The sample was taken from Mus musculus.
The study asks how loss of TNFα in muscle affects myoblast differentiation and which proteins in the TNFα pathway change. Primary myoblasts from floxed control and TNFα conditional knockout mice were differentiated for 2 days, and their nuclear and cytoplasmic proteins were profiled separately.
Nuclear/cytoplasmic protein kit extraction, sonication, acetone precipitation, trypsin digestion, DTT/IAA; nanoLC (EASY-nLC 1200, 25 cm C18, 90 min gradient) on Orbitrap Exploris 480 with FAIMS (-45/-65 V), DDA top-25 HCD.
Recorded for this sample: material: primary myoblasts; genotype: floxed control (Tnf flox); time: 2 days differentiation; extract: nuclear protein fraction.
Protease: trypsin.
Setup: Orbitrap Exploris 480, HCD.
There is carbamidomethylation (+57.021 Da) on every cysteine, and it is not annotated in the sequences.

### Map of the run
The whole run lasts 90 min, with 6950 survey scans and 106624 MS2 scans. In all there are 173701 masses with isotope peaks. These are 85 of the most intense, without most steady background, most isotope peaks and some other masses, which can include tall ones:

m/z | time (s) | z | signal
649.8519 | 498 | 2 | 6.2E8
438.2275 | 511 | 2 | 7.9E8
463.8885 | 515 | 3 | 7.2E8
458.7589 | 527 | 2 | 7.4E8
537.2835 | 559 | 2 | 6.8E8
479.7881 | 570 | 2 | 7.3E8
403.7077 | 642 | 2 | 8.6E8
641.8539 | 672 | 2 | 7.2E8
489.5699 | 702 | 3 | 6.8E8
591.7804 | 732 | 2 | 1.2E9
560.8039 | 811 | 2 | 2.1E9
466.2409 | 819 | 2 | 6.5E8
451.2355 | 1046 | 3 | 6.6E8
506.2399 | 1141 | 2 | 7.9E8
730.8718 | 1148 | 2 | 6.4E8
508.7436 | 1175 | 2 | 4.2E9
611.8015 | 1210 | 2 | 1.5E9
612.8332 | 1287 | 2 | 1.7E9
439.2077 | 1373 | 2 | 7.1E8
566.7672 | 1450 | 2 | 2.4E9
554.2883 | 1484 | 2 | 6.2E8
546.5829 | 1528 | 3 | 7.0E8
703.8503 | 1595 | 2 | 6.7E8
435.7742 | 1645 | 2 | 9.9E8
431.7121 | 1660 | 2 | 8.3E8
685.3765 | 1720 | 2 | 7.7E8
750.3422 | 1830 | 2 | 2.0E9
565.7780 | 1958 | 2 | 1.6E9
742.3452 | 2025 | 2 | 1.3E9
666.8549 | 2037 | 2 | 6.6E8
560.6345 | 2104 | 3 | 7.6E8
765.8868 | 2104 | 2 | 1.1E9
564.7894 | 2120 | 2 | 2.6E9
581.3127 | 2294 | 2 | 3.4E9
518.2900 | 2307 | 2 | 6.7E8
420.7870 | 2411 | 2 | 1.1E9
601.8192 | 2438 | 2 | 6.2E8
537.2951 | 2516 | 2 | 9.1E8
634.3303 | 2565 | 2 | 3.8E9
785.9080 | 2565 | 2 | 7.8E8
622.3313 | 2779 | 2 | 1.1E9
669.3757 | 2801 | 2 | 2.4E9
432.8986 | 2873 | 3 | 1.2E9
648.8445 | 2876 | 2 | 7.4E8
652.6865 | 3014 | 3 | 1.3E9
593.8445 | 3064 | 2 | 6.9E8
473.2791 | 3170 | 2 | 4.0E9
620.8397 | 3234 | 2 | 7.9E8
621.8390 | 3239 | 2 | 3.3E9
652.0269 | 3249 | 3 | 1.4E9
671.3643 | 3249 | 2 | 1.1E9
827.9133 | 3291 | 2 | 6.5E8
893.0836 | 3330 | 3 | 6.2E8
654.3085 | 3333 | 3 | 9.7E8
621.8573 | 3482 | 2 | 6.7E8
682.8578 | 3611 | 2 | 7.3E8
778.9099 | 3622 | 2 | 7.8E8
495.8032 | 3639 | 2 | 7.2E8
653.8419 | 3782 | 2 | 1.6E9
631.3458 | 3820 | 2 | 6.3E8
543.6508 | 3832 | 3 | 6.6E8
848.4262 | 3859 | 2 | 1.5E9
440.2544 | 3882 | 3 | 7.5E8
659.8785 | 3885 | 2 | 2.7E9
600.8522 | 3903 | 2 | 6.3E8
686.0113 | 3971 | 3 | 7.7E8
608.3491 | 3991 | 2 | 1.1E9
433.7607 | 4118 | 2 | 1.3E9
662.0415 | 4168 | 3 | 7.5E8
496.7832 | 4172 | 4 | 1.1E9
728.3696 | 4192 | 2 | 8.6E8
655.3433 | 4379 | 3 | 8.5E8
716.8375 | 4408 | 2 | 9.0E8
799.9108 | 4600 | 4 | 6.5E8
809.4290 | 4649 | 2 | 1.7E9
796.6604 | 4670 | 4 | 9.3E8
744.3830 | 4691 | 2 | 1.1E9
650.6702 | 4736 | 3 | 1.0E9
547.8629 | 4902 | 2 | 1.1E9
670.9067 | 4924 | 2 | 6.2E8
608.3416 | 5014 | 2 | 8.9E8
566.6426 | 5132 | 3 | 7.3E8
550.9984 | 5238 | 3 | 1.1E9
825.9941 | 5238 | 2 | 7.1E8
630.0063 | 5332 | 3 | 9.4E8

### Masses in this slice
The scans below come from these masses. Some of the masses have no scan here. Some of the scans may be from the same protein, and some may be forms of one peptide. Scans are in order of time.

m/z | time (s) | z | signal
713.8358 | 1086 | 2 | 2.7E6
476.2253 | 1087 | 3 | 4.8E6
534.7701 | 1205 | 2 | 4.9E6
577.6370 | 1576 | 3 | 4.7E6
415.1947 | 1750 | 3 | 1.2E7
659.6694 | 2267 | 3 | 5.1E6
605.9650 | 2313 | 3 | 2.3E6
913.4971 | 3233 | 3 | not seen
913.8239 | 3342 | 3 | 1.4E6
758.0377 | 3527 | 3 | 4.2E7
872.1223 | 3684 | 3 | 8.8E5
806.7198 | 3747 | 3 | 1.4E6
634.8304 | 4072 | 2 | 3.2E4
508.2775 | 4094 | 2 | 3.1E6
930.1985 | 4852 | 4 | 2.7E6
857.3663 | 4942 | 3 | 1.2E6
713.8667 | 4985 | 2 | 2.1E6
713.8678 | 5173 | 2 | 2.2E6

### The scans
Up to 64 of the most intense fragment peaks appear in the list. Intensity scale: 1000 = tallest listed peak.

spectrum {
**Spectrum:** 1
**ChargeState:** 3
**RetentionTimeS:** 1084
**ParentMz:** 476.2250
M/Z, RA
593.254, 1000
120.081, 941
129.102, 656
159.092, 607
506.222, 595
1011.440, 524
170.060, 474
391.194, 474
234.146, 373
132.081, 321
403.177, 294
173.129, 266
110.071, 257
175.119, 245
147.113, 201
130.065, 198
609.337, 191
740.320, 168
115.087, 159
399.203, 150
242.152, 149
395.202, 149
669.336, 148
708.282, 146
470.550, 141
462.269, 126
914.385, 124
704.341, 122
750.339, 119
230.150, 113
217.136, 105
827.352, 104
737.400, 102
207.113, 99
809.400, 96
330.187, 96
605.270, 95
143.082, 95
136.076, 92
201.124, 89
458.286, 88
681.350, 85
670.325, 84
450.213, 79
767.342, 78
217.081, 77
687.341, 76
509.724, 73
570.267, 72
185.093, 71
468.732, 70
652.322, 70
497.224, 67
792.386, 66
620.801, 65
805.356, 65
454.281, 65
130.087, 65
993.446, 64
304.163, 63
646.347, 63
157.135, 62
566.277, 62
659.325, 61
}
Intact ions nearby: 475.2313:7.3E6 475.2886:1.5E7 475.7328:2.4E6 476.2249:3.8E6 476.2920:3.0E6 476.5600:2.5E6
Call: WTKPSSFSDSER
P(correct): 0.99
Peaks accounted for:
mz,ion
120.081,imm F
159.092,imm W
175.119,y1
185.093,internal PS
217.081,internal SE
230.150,internal TK
304.163,y2
391.194,y3
399.203,b3-NH3
470.550,p-NH3+++
497.224,y9-H2O++
506.222,y4
570.267,y10++
593.254,y5
620.801,y11++
669.336,b6-H2O
670.325,b6-NH3
687.341,b6
740.320,y6
827.352,y7
914.385,y8
1011.440,y9

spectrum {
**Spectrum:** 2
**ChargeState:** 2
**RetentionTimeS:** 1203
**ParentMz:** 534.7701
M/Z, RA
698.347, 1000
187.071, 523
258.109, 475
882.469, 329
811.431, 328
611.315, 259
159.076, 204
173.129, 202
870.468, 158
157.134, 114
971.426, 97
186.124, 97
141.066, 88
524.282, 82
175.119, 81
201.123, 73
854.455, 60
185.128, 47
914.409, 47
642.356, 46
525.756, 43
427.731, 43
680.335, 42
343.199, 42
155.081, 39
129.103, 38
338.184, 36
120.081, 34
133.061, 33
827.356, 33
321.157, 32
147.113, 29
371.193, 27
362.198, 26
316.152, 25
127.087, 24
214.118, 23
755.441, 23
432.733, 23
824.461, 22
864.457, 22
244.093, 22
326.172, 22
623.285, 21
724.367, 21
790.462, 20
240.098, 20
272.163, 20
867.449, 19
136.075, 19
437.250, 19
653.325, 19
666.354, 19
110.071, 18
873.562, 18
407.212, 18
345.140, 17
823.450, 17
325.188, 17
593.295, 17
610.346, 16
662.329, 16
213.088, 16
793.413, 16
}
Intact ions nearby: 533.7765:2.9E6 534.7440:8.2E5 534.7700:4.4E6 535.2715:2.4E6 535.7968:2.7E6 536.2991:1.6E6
Call: GEALSSSVYR
P(correct): 0.99
Peaks accounted for:
mz,ion
136.075,imm Y
157.134,internal AL-CO
159.076,a2
173.129,internal LS-CO
175.119,y1
185.128,internal AL
187.071,b2
201.123,internal LS
240.098,b3-H2O
258.109,b3
321.157,y2-NH3
338.184,y2
343.199,a4
371.193,b4
432.733,y8-H2O++
437.250,y3
524.282,y4
611.315,y5
680.335,y6-H2O
698.347,y6
793.413,y7-H2O
811.431,y7
864.457,y8-H2O
882.469,y8

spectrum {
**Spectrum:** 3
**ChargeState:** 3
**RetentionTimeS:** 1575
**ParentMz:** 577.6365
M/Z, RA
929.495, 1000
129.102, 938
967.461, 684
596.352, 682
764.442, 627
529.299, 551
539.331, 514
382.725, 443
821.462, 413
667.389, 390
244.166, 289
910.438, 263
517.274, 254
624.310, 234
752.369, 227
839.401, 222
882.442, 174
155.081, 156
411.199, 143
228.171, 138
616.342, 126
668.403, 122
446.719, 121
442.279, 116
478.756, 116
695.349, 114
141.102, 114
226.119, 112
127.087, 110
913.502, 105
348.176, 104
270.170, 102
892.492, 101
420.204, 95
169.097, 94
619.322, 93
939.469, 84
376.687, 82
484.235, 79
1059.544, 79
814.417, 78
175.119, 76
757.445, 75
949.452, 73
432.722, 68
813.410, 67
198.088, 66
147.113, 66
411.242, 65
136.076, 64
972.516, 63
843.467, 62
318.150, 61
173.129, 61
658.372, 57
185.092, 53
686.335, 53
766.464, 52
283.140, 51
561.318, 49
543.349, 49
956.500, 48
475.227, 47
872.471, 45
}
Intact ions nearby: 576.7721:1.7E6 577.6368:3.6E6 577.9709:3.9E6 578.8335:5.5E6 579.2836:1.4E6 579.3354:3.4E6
Call: AAQHSVTGSAVSKTVCK
P(correct): 0.40
Next best: other (confidence 0.60)
Peaks accounted for:
mz,ion
129.102,y1-H2O
147.113,y1
348.176,b7++
376.687,b8++
411.199,b9-H2O++
420.204,b9++
446.719,b10-H2O++
695.349,b7
752.369,b8
821.462,y7
839.401,b9
882.442,a10
892.492,y8
910.438,b10

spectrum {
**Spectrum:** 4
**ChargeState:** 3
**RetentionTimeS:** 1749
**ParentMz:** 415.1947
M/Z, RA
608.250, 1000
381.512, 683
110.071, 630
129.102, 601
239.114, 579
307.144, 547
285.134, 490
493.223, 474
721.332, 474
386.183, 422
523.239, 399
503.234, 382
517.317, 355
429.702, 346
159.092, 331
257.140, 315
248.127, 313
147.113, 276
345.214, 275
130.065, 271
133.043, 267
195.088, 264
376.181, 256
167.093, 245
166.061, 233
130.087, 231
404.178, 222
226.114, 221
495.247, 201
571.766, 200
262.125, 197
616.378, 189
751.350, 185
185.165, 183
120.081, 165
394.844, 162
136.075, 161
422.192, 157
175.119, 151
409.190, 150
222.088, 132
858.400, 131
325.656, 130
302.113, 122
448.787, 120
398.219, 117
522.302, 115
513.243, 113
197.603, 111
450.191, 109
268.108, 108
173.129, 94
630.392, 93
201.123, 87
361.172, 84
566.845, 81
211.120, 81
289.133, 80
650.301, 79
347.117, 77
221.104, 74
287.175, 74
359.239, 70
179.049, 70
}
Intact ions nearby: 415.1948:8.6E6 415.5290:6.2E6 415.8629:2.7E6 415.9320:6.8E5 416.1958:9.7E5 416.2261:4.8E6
Call: THFHIDWCK
P(correct): 0.99
Peaks accounted for:
mz,ion
110.071,imm H
120.081,imm F
129.102,y1-H2O
130.087,y1-NH3
133.043,imm C(cam)
147.113,y1
159.092,imm W
211.120,a2
221.104,b2-H2O
239.114,b2
257.140,internal HF-CO
262.125,b4++
285.134,internal HF
289.133,y2-H2O
302.113,internal DW
307.144,y2
347.117,internal WC
361.172,y5++
376.181,b6++
381.512,y8+++
386.183,b3
398.219,internal FHI
409.190,p-H2O+++
422.192,internal HFH
429.702,y6++
493.223,y3
495.247,a4
503.234,y7++
513.243,internal FHID
523.239,b4
571.766,y8++
608.250,y4
721.332,y5
751.350,b6
858.400,y6

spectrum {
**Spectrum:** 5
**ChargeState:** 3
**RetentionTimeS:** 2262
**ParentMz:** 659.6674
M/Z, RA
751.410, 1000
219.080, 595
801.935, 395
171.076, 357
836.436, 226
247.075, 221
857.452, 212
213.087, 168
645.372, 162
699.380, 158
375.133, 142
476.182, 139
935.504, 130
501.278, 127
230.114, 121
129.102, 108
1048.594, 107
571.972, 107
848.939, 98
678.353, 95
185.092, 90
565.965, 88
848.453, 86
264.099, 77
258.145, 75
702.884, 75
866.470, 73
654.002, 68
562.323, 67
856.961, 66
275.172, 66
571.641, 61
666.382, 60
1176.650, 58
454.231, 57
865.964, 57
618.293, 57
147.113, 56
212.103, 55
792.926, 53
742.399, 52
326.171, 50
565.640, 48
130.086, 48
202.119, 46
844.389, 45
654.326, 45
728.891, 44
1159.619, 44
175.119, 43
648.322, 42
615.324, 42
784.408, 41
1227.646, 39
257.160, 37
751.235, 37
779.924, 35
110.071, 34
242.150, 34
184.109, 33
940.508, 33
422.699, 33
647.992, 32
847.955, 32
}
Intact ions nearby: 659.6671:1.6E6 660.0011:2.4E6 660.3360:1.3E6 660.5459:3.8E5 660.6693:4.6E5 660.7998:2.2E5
Call: DMQTPDIQLVHHSSIQK
P(correct): 0.99
Peaks accounted for:
mz,ion
110.071,imm H
129.102,y1-H2O
130.086,y1-NH3
147.113,y1
185.092,internal PD-CO
202.119,internal QT-CO
212.103,internal QT-H2O
213.087,internal PD
219.080,a2
230.114,internal QT
242.150,internal IQ
247.075,b2
257.160,y2-H2O
258.145,y2-NH3
275.172,y2
326.171,internal PDI
375.133,b3
454.231,internal PDIQ
476.182,b4
562.323,y5
645.372,y11++
666.382,internal PDIQLV
699.380,y6
702.884,y12++
742.399,y13-H2O++
751.410,y13++
792.926,y14-H2O++
801.935,y14++
836.436,y7
856.961,y15-H2O++
857.452,y15-NH3++
865.964,y15++
866.470,y15++ 13C
935.504,y8
1048.594,y9
1159.619,y10-NH3
1176.650,y10

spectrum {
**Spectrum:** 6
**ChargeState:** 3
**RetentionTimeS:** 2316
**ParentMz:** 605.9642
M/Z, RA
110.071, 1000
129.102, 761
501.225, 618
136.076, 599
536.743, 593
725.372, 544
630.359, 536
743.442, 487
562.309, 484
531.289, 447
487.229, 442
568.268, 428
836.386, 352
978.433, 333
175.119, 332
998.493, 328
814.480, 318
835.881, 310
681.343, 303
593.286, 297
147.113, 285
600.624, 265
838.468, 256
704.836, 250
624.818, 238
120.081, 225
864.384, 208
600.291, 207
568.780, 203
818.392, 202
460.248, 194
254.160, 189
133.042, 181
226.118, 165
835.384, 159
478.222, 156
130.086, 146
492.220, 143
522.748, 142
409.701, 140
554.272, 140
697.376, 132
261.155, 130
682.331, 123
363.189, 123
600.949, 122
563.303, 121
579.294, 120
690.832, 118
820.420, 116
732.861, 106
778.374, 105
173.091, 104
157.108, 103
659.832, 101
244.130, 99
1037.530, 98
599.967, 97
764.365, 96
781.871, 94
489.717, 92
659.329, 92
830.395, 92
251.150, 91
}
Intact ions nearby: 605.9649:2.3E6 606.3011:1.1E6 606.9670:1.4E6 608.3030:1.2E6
Call: RPPPNYLCHLCFNK
P(correct): 0.99
Peaks accounted for:
mz,ion
110.071,imm H
120.081,imm F
129.102,y1-H2O
130.086,y1-NH3
133.042,imm C(cam)
136.076,imm Y
147.113,y1
244.130,y2-NH3
251.150,internal HL
254.160,b2
261.155,y2
363.189,b6++
409.701,y6++
489.717,y7++
562.309,b5
568.268,b9++
599.967,p-H2O+++
600.291,p-NH3+++
600.624,p-NH3+++ 13C
624.818,b10++
681.343,y5
697.376,a6
704.836,b11++
725.372,b6
778.374,b12++
781.871,y12++
818.392,y6
830.395,y13++
835.384,b13++
835.881,b13++ 13C
836.386,b13++ 13C2
838.468,b7
978.433,y7
998.493,b8

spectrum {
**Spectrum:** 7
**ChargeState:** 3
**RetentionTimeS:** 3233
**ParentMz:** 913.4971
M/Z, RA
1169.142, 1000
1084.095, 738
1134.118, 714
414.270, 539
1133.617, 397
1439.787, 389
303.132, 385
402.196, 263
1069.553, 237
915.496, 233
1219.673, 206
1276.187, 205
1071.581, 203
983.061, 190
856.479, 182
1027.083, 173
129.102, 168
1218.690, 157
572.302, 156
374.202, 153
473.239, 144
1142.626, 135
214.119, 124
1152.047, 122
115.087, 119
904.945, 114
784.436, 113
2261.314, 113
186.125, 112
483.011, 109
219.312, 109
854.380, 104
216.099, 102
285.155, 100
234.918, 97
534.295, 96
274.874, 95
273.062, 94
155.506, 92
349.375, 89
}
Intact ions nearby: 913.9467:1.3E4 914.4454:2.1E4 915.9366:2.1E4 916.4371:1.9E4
Call: STNVAVDSGGGLLKPTVASQNQSLPVAK
P(correct): 0.90
Peaks accounted for:
mz,ion
129.102,y1-H2O
186.125,internal NV-CO
214.119,internal NV
216.099,internal TN
285.155,internal NVA
303.132,b3
374.202,a4
402.196,b4
414.270,y4
473.239,b5
572.302,b6
784.436,y15++
856.479,y8
983.061,y20++
1071.581,y10
1084.095,y22++
1133.617,y23++
1134.118,y23++ 13C
1142.626,y11
1169.142,y24++
1218.690,y25++
1439.787,y14

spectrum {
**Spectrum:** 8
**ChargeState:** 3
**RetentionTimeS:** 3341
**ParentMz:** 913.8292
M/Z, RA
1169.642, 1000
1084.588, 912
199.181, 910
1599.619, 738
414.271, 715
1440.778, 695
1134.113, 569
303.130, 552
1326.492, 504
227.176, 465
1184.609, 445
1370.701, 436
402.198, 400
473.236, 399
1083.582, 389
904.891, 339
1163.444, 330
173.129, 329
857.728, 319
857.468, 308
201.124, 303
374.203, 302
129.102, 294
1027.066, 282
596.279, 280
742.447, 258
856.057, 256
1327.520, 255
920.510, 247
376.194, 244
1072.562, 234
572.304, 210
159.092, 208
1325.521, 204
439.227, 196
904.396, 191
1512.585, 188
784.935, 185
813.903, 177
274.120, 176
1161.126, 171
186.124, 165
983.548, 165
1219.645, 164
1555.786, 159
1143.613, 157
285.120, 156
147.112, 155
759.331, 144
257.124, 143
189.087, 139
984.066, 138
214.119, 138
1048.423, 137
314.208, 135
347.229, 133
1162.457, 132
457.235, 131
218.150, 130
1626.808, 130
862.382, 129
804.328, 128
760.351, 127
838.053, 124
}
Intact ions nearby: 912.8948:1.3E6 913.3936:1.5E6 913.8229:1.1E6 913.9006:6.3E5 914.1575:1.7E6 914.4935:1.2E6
Against scan 7, the neutral mass is about 1.00 Da heavier. Shared peaks include scan 7's b3, b4, b5, b6 and y4. Moved by the same mass, divided by the ion's charge: that scan's y8 to 857.468, y10 to 1072.562, y11 to 1143.613, y14 to 1440.778, y15++ to 784.935.
Call: STNVAVDSGGGLLKPTVASQN(+0.98)QSLPVAK
P(correct): 0.98
Peaks accounted for:
mz,ion
129.102,y1-H2O
147.112,y1
186.124,internal NV-CO
189.087,b2
199.181,internal LL-CO
201.124,y2-NH3
214.119,internal NV
218.150,y2
227.176,internal LL
285.120,b3-H2O
303.130,b3
374.203,a4
402.198,b4
414.271,y4
473.236,b5
572.304,b6
742.447,y7
784.935,y15++
857.468,y8
983.548,y20++
1027.066,y21++
1072.562,y10
1084.588,y22++
1134.113,y23++
1143.613,y11
1161.126,y24-NH3++
1169.642,y24++
1440.778,y14

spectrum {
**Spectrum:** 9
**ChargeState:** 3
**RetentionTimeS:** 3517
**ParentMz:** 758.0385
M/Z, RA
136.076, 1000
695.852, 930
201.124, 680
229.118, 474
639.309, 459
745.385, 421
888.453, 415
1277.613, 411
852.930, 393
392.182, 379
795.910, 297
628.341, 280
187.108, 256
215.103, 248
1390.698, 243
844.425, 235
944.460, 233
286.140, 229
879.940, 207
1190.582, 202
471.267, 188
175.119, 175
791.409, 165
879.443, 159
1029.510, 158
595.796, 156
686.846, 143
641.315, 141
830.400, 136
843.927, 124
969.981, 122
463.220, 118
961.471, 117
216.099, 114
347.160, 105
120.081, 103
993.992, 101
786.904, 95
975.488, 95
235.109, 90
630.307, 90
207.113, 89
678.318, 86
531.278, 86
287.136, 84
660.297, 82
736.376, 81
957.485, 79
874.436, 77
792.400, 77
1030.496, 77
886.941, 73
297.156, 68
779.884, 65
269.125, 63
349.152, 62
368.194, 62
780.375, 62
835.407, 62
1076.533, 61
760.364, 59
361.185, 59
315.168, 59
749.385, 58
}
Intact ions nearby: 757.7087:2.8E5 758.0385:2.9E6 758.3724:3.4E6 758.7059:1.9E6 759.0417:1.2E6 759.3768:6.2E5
Call: DVAVDLTQEEWQQMKPAQR
P(correct): 0.90
Peaks accounted for:
mz,ion
175.119,y1
187.108,a2
215.103,b2
286.140,b3
471.267,y4
779.884,y12++
830.400,y13++
886.941,y14++
944.460,y15++
993.992,y16++
1029.510,y17++

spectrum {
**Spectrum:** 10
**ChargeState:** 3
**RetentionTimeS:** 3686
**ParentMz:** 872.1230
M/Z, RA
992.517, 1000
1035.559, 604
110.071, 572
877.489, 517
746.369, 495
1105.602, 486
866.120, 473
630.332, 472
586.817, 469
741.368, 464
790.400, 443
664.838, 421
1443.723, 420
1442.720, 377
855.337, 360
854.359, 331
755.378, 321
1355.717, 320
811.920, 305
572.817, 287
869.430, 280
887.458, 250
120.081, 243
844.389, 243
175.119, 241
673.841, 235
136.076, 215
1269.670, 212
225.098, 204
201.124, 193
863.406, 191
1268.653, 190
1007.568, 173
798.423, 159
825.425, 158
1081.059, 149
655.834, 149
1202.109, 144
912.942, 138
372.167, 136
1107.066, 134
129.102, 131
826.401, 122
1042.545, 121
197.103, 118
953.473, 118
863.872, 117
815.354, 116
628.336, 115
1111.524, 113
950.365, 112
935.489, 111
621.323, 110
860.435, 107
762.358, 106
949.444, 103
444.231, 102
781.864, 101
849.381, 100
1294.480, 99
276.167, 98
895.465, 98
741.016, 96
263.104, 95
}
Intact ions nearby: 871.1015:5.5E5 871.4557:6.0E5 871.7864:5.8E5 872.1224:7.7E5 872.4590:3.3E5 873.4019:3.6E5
Call: GRPEQLGSPLHSSYLN(+0.98)SVFQLQR
P(correct): 0.90
Peaks accounted for:
mz,ion
110.071,imm H
120.081,imm F
136.076,imm Y
175.119,y1
197.103,b2-NH3
225.098,internal HS
586.817,b11++
621.323,b12-H2O++
630.332,b12++
664.838,b13-H2O++
673.841,b13++
746.369,b14-H2O++
755.378,b14++
790.400,y13++
811.920,b15++
825.425,b8
860.435,b16-H2O++
866.120,p-H2O+++
869.430,b16++
877.489,y7
895.465,y15++
912.942,b17++
953.473,b18-H2O++
992.517,y8
1007.568,a10
1035.559,b10
1105.602,y9
1268.653,y10
1355.717,y11
1442.720,y12
1443.723,y12 13C

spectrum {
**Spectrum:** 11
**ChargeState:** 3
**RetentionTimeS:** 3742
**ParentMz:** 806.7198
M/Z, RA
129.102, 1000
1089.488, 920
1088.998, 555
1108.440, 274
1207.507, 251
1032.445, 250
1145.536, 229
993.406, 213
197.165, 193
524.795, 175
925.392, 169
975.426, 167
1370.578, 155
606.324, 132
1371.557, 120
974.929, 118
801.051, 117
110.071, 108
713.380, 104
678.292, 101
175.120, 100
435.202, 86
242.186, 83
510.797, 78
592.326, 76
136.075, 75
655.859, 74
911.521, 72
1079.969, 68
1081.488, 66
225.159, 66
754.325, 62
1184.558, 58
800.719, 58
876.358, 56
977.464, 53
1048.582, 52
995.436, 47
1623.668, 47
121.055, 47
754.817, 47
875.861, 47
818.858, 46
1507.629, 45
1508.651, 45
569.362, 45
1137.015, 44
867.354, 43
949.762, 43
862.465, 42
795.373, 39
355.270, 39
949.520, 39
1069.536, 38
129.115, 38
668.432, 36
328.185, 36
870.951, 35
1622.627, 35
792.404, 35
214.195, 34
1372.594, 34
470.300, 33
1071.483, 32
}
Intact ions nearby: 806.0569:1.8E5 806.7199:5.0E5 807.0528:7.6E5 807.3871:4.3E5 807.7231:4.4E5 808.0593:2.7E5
Call: KIIDVVQDHYVDWEQDMER
P(correct): 0.99
Peaks accounted for:
mz,ion
110.071,imm H
129.115,imm R
136.075,imm Y
175.120,y1
214.195,a2
225.159,b2-NH3
242.186,b2
328.185,internal IDV
355.270,b3
435.202,y3
470.300,b4
524.795,b9++
569.362,b5
606.324,b10++
655.859,b11++
668.432,b6
678.292,y5
713.380,b12++
754.325,y11++
800.719,p-H2O+++
801.051,p-NH3+++
867.354,y13-NH3++
875.861,y13++
876.358,y13++ 13C
911.521,b8
925.392,y14++
974.929,y15++
975.426,y15++ 13C
993.406,y7
1032.445,y16++
1048.582,b9
1079.969,y17-H2O++
1088.998,y17++
1108.440,y8
1137.015,y18-NH3++
1145.536,y18++
1207.507,y9
1370.578,y10
1507.629,y11

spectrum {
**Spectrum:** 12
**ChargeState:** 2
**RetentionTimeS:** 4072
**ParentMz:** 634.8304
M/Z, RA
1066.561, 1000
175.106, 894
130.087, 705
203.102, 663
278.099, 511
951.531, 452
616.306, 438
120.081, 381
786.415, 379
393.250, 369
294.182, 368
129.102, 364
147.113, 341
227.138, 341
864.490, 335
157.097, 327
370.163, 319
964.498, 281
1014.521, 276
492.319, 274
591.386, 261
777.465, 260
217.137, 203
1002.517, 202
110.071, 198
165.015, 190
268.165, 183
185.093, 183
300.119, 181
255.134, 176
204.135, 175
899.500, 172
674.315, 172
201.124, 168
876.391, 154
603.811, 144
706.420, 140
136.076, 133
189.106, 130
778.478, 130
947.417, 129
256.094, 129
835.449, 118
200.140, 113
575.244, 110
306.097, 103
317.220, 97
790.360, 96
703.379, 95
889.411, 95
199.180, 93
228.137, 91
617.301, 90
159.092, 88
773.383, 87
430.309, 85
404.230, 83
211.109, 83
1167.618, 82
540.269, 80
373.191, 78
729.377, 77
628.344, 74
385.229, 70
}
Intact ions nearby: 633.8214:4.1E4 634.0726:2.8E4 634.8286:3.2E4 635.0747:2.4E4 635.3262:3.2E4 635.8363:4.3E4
Call: TTN(+0.98)SSWVVVFK
P(correct): 0.99
Peaks accounted for:
mz,ion
120.081,imm F
129.102,y1-H2O
130.087,y1-NH3
147.113,y1
159.092,imm W
175.106,a2
185.093,b2-H2O
203.102,b2
294.182,y2
300.119,b3-H2O
393.250,y3
492.319,y4
591.386,y5
777.465,y6
864.490,y7
951.531,y8
1066.561,y9
1167.618,y10

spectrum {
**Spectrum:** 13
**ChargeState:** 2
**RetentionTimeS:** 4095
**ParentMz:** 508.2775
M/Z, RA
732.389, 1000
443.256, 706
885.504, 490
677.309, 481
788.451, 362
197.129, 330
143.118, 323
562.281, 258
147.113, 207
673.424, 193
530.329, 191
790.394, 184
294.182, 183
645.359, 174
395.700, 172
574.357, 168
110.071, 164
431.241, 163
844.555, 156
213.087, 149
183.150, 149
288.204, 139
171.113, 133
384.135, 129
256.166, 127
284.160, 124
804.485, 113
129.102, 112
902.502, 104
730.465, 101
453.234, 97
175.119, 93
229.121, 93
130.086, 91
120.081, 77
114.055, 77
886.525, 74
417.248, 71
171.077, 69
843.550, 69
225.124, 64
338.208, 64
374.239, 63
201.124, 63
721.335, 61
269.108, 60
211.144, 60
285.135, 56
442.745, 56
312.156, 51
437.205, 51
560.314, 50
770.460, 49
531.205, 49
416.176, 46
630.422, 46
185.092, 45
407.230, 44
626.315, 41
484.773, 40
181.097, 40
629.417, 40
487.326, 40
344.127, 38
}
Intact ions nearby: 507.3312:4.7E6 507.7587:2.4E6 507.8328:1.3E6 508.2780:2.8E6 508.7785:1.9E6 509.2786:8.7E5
Call: (+42.01)-AGLSDLELR
P(correct): 0.99
Peaks accounted for:
mz,ion
114.055,b1
171.077,b2
175.119,y1
256.166,a3
284.160,b3
288.204,y2
417.248,y3
442.745,y8-H2O++
530.329,y4
645.359,y5
732.389,y6
902.502,y8

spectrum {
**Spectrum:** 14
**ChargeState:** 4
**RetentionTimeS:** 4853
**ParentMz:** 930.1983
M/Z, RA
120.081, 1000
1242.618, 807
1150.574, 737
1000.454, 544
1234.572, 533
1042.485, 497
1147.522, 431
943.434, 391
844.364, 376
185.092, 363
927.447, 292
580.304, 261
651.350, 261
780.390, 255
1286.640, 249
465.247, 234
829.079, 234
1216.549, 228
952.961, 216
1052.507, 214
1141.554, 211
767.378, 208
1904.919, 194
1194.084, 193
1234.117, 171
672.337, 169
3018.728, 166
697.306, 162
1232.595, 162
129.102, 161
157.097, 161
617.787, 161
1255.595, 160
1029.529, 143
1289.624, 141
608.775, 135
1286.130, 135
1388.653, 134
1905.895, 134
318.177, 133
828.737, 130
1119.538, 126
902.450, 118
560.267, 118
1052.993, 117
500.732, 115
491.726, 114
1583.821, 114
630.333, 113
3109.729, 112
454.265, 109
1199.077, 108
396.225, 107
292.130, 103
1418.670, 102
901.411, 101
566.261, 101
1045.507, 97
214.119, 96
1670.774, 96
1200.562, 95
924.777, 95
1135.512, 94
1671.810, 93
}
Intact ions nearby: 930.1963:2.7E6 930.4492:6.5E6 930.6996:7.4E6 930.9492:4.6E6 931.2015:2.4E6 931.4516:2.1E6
Call: TPTHEMFVGFSPSPVAQPHSSAGLNVDFESVFGNK
P(correct): 0.99
Peaks accounted for:
mz,ion
120.081,imm F
129.102,y1-H2O
157.097,internal VG
185.092,internal SP
214.119,internal NV
292.130,internal GFS
318.177,y3
396.225,internal PVAQ
465.247,y4
491.726,b9-H2O++
500.732,b9++
566.261,b5
608.775,b11-H2O++
617.787,b11++
630.333,internal PVAQPH
651.350,y6
697.306,b6
767.378,y22+++
780.390,y7
828.737,y24+++
829.079,y24+++ 13C
844.364,b7
927.447,y8
943.434,b8
952.961,y18++
1000.454,b9
1042.485,y9
1052.507,y20++
1119.538,a10
1141.554,y10
1147.522,b10
1150.574,y22++
1194.084,y23++
1216.549,b11-H2O
1234.117,y24-NH3++
1234.572,b11
1242.618,y24++
1255.595,y11
1286.130,y25++
1286.640,y25++ 13C
1904.919,y18

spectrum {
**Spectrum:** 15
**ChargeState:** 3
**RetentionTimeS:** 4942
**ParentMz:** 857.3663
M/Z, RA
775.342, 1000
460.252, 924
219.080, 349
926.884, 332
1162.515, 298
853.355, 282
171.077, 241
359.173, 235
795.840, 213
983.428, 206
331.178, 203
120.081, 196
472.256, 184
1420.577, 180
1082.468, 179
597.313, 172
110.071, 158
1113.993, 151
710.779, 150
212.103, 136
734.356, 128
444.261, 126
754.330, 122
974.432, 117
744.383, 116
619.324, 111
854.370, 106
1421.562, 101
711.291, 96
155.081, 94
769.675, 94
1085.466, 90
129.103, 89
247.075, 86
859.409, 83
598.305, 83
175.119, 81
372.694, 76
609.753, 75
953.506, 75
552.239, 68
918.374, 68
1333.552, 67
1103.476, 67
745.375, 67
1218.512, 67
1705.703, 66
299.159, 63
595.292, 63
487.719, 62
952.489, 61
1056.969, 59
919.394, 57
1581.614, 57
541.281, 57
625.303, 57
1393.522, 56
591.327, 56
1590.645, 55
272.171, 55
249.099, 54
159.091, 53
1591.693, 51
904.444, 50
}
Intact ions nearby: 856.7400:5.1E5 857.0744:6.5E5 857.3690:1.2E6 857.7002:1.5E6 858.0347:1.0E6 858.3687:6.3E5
Call: DMPGGFLFDGLSDDEDDFHPSTR
P(correct): 0.99
Peaks accounted for:
mz,ion
110.071,imm H
120.081,imm F
155.081,internal PG
175.119,y1
212.103,internal PGG
219.080,a2
247.075,b2
299.159,y5++
359.173,internal PGGF
372.694,y6++
460.252,y4
472.256,internal PGGFL
487.719,y8++
552.239,y9++
597.313,y5
609.753,y10++
619.324,internal PGGFLF
710.779,y12++
744.383,y6
775.342,y21+++
795.840,y14++
853.355,y15++
859.409,y7
918.374,y16-NH3++
926.884,y16++
974.432,y8
983.428,y17++
1056.969,y18++
1085.466,y19++
1103.476,y9
1113.993,y20++
1162.515,y21++
1218.512,y10
1333.552,y11
1420.577,y12
1590.645,y14
1705.703,y15

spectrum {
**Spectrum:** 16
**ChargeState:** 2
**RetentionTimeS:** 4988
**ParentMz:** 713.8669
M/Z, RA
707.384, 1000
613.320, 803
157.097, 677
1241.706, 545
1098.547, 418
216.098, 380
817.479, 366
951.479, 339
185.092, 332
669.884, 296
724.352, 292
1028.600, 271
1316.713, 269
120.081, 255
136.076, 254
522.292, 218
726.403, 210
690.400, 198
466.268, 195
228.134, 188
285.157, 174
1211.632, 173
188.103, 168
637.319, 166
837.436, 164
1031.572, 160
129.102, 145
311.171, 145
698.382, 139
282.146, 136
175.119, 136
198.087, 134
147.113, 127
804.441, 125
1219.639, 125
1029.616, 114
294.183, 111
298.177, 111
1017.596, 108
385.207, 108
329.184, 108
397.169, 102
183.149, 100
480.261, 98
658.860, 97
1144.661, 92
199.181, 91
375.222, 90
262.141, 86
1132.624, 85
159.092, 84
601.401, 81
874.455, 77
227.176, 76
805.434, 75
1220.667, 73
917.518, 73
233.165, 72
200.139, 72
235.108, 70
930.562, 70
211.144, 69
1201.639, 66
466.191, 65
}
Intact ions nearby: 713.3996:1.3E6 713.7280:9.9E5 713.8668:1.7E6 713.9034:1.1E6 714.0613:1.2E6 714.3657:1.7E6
Call: NTLFNLSN(+0.98)FLDK
P(correct): 0.99
Peaks accounted for:
mz,ion
120.081,imm F
129.102,y1-H2O
147.113,y1
188.103,a2
198.087,b2-H2O
216.098,b2
262.141,y2
311.171,b3-H2O
329.184,b3
375.222,y3
522.292,y4
637.319,y5
724.352,y6
837.436,y7
951.479,y8
1098.547,y9
1211.632,y10

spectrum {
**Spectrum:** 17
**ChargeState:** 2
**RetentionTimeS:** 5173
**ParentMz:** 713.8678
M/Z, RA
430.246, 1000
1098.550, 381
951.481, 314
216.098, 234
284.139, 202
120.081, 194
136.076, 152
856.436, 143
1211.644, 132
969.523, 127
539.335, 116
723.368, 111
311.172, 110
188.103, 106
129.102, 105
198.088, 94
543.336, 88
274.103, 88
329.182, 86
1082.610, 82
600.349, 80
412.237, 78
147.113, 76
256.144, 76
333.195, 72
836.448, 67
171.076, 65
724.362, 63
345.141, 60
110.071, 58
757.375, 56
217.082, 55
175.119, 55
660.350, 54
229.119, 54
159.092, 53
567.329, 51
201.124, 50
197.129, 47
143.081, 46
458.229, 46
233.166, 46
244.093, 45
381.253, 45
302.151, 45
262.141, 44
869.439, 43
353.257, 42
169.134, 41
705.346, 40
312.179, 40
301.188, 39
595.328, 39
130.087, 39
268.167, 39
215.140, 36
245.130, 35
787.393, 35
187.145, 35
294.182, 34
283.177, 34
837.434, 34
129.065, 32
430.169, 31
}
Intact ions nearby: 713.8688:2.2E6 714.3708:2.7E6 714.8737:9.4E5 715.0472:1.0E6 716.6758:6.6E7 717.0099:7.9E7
The same precursor as scan 16, but 3 min later. A modification may sit on another residue here, which would move the fragments between the two sites. Shared peaks include that scan's b2, b3, y1, y2, y8, y9 and y10.
Call: NTLFN(+0.98)LSNFLDK
P(correct): 0.95
Peaks accounted for:
mz,ion
120.081,imm F
129.102,y1-H2O
130.087,y1-NH3
147.113,y1
188.103,a2
198.088,b2-H2O
216.098,b2
262.141,y2
301.188,a3
311.172,b3-H2O
329.182,b3
705.346,p-NH3++
723.368,y6
836.448,y7
951.481,y8
1098.550,y9
1211.644,y10

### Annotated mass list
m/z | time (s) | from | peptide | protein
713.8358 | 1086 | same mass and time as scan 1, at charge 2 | WTKPSSFSDSER | Lemd2
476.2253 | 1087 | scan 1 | WTKPSSFSDSER | Lemd2
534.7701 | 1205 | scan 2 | GEALSSSVYR | Zcchc24
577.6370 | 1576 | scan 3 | AAQHSVTGSAVSKTVCK (only a guess) | Picalm, if the peptide is right
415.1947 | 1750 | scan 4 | THFHIDWCK | Sgce
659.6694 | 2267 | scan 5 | DMQTPDIQLVHHSSIQK | Sgce
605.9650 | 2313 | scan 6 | RPPPNYLCHLCFNK | Zcchc24
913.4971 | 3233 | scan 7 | STNVAVDSGGGLLKPTVASQNQSLPVAK | a variant or close relative of Picalm
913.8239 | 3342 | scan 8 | STNVAVDSGGGLLKPTVASQN(+0.98)QSLPVAK | a variant or close relative of Picalm
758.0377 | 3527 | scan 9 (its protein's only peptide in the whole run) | DVAVDLTQEEWQQMKPAQR | Znf568 (rests on one peptide)
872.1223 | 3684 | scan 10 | GRPEQLGSPLHSSYLN(+0.98)SVFQLQR | Zcchc24
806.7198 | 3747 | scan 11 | KIIDVVQDHYVDWEQDMER | Lemd2
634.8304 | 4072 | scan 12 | TTN(+0.98)SSWVVVFK | Picalm
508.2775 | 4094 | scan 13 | (+42.01)-AGLSDLELR | Lemd2
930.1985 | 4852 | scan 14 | TPTHEMFVGFSPSPVAQPHSSAGLNVDFESVFGNK | Picalm
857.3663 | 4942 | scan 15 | DMPGGFLFDGLSDDEDDFHPSTR | Ubl7
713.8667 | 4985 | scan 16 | NTLFNLSN(+0.98)FLDK | Picalm (or a close relative)
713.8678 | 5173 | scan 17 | NTLFN(+0.98)LSNFLDK | Picalm (or a close relative)

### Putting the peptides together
- Scans 1, 11 and 13: 3 peptides of LEM domain-containing protein 2 (Lemd2, Q6DVA0). These scans cover residues 2-10, 425-443 and 500-511 of its 511 residues.
- Scans 2, 6 and 10: 3 peptides of Zinc finger CCHC domain-containing protein 24 (Zcchc24, B2RVL6). These scans cover residues 58-90 and 127-140 of its 241 residues.
- Scans 4 and 5: 2 peptides of Epsilon-sarcoglycan (Sgce, O70258). These scans cover residues 264-272 and 350-366 of its 437 residues.
- Scans 7, 8, 12, 14, 16 and 17: 4 peptides of Phosphatidylinositol-binding clathrin assembly protein (Picalm, Q7M6Y3) or of its close relatives. Scan 3 may belong here too.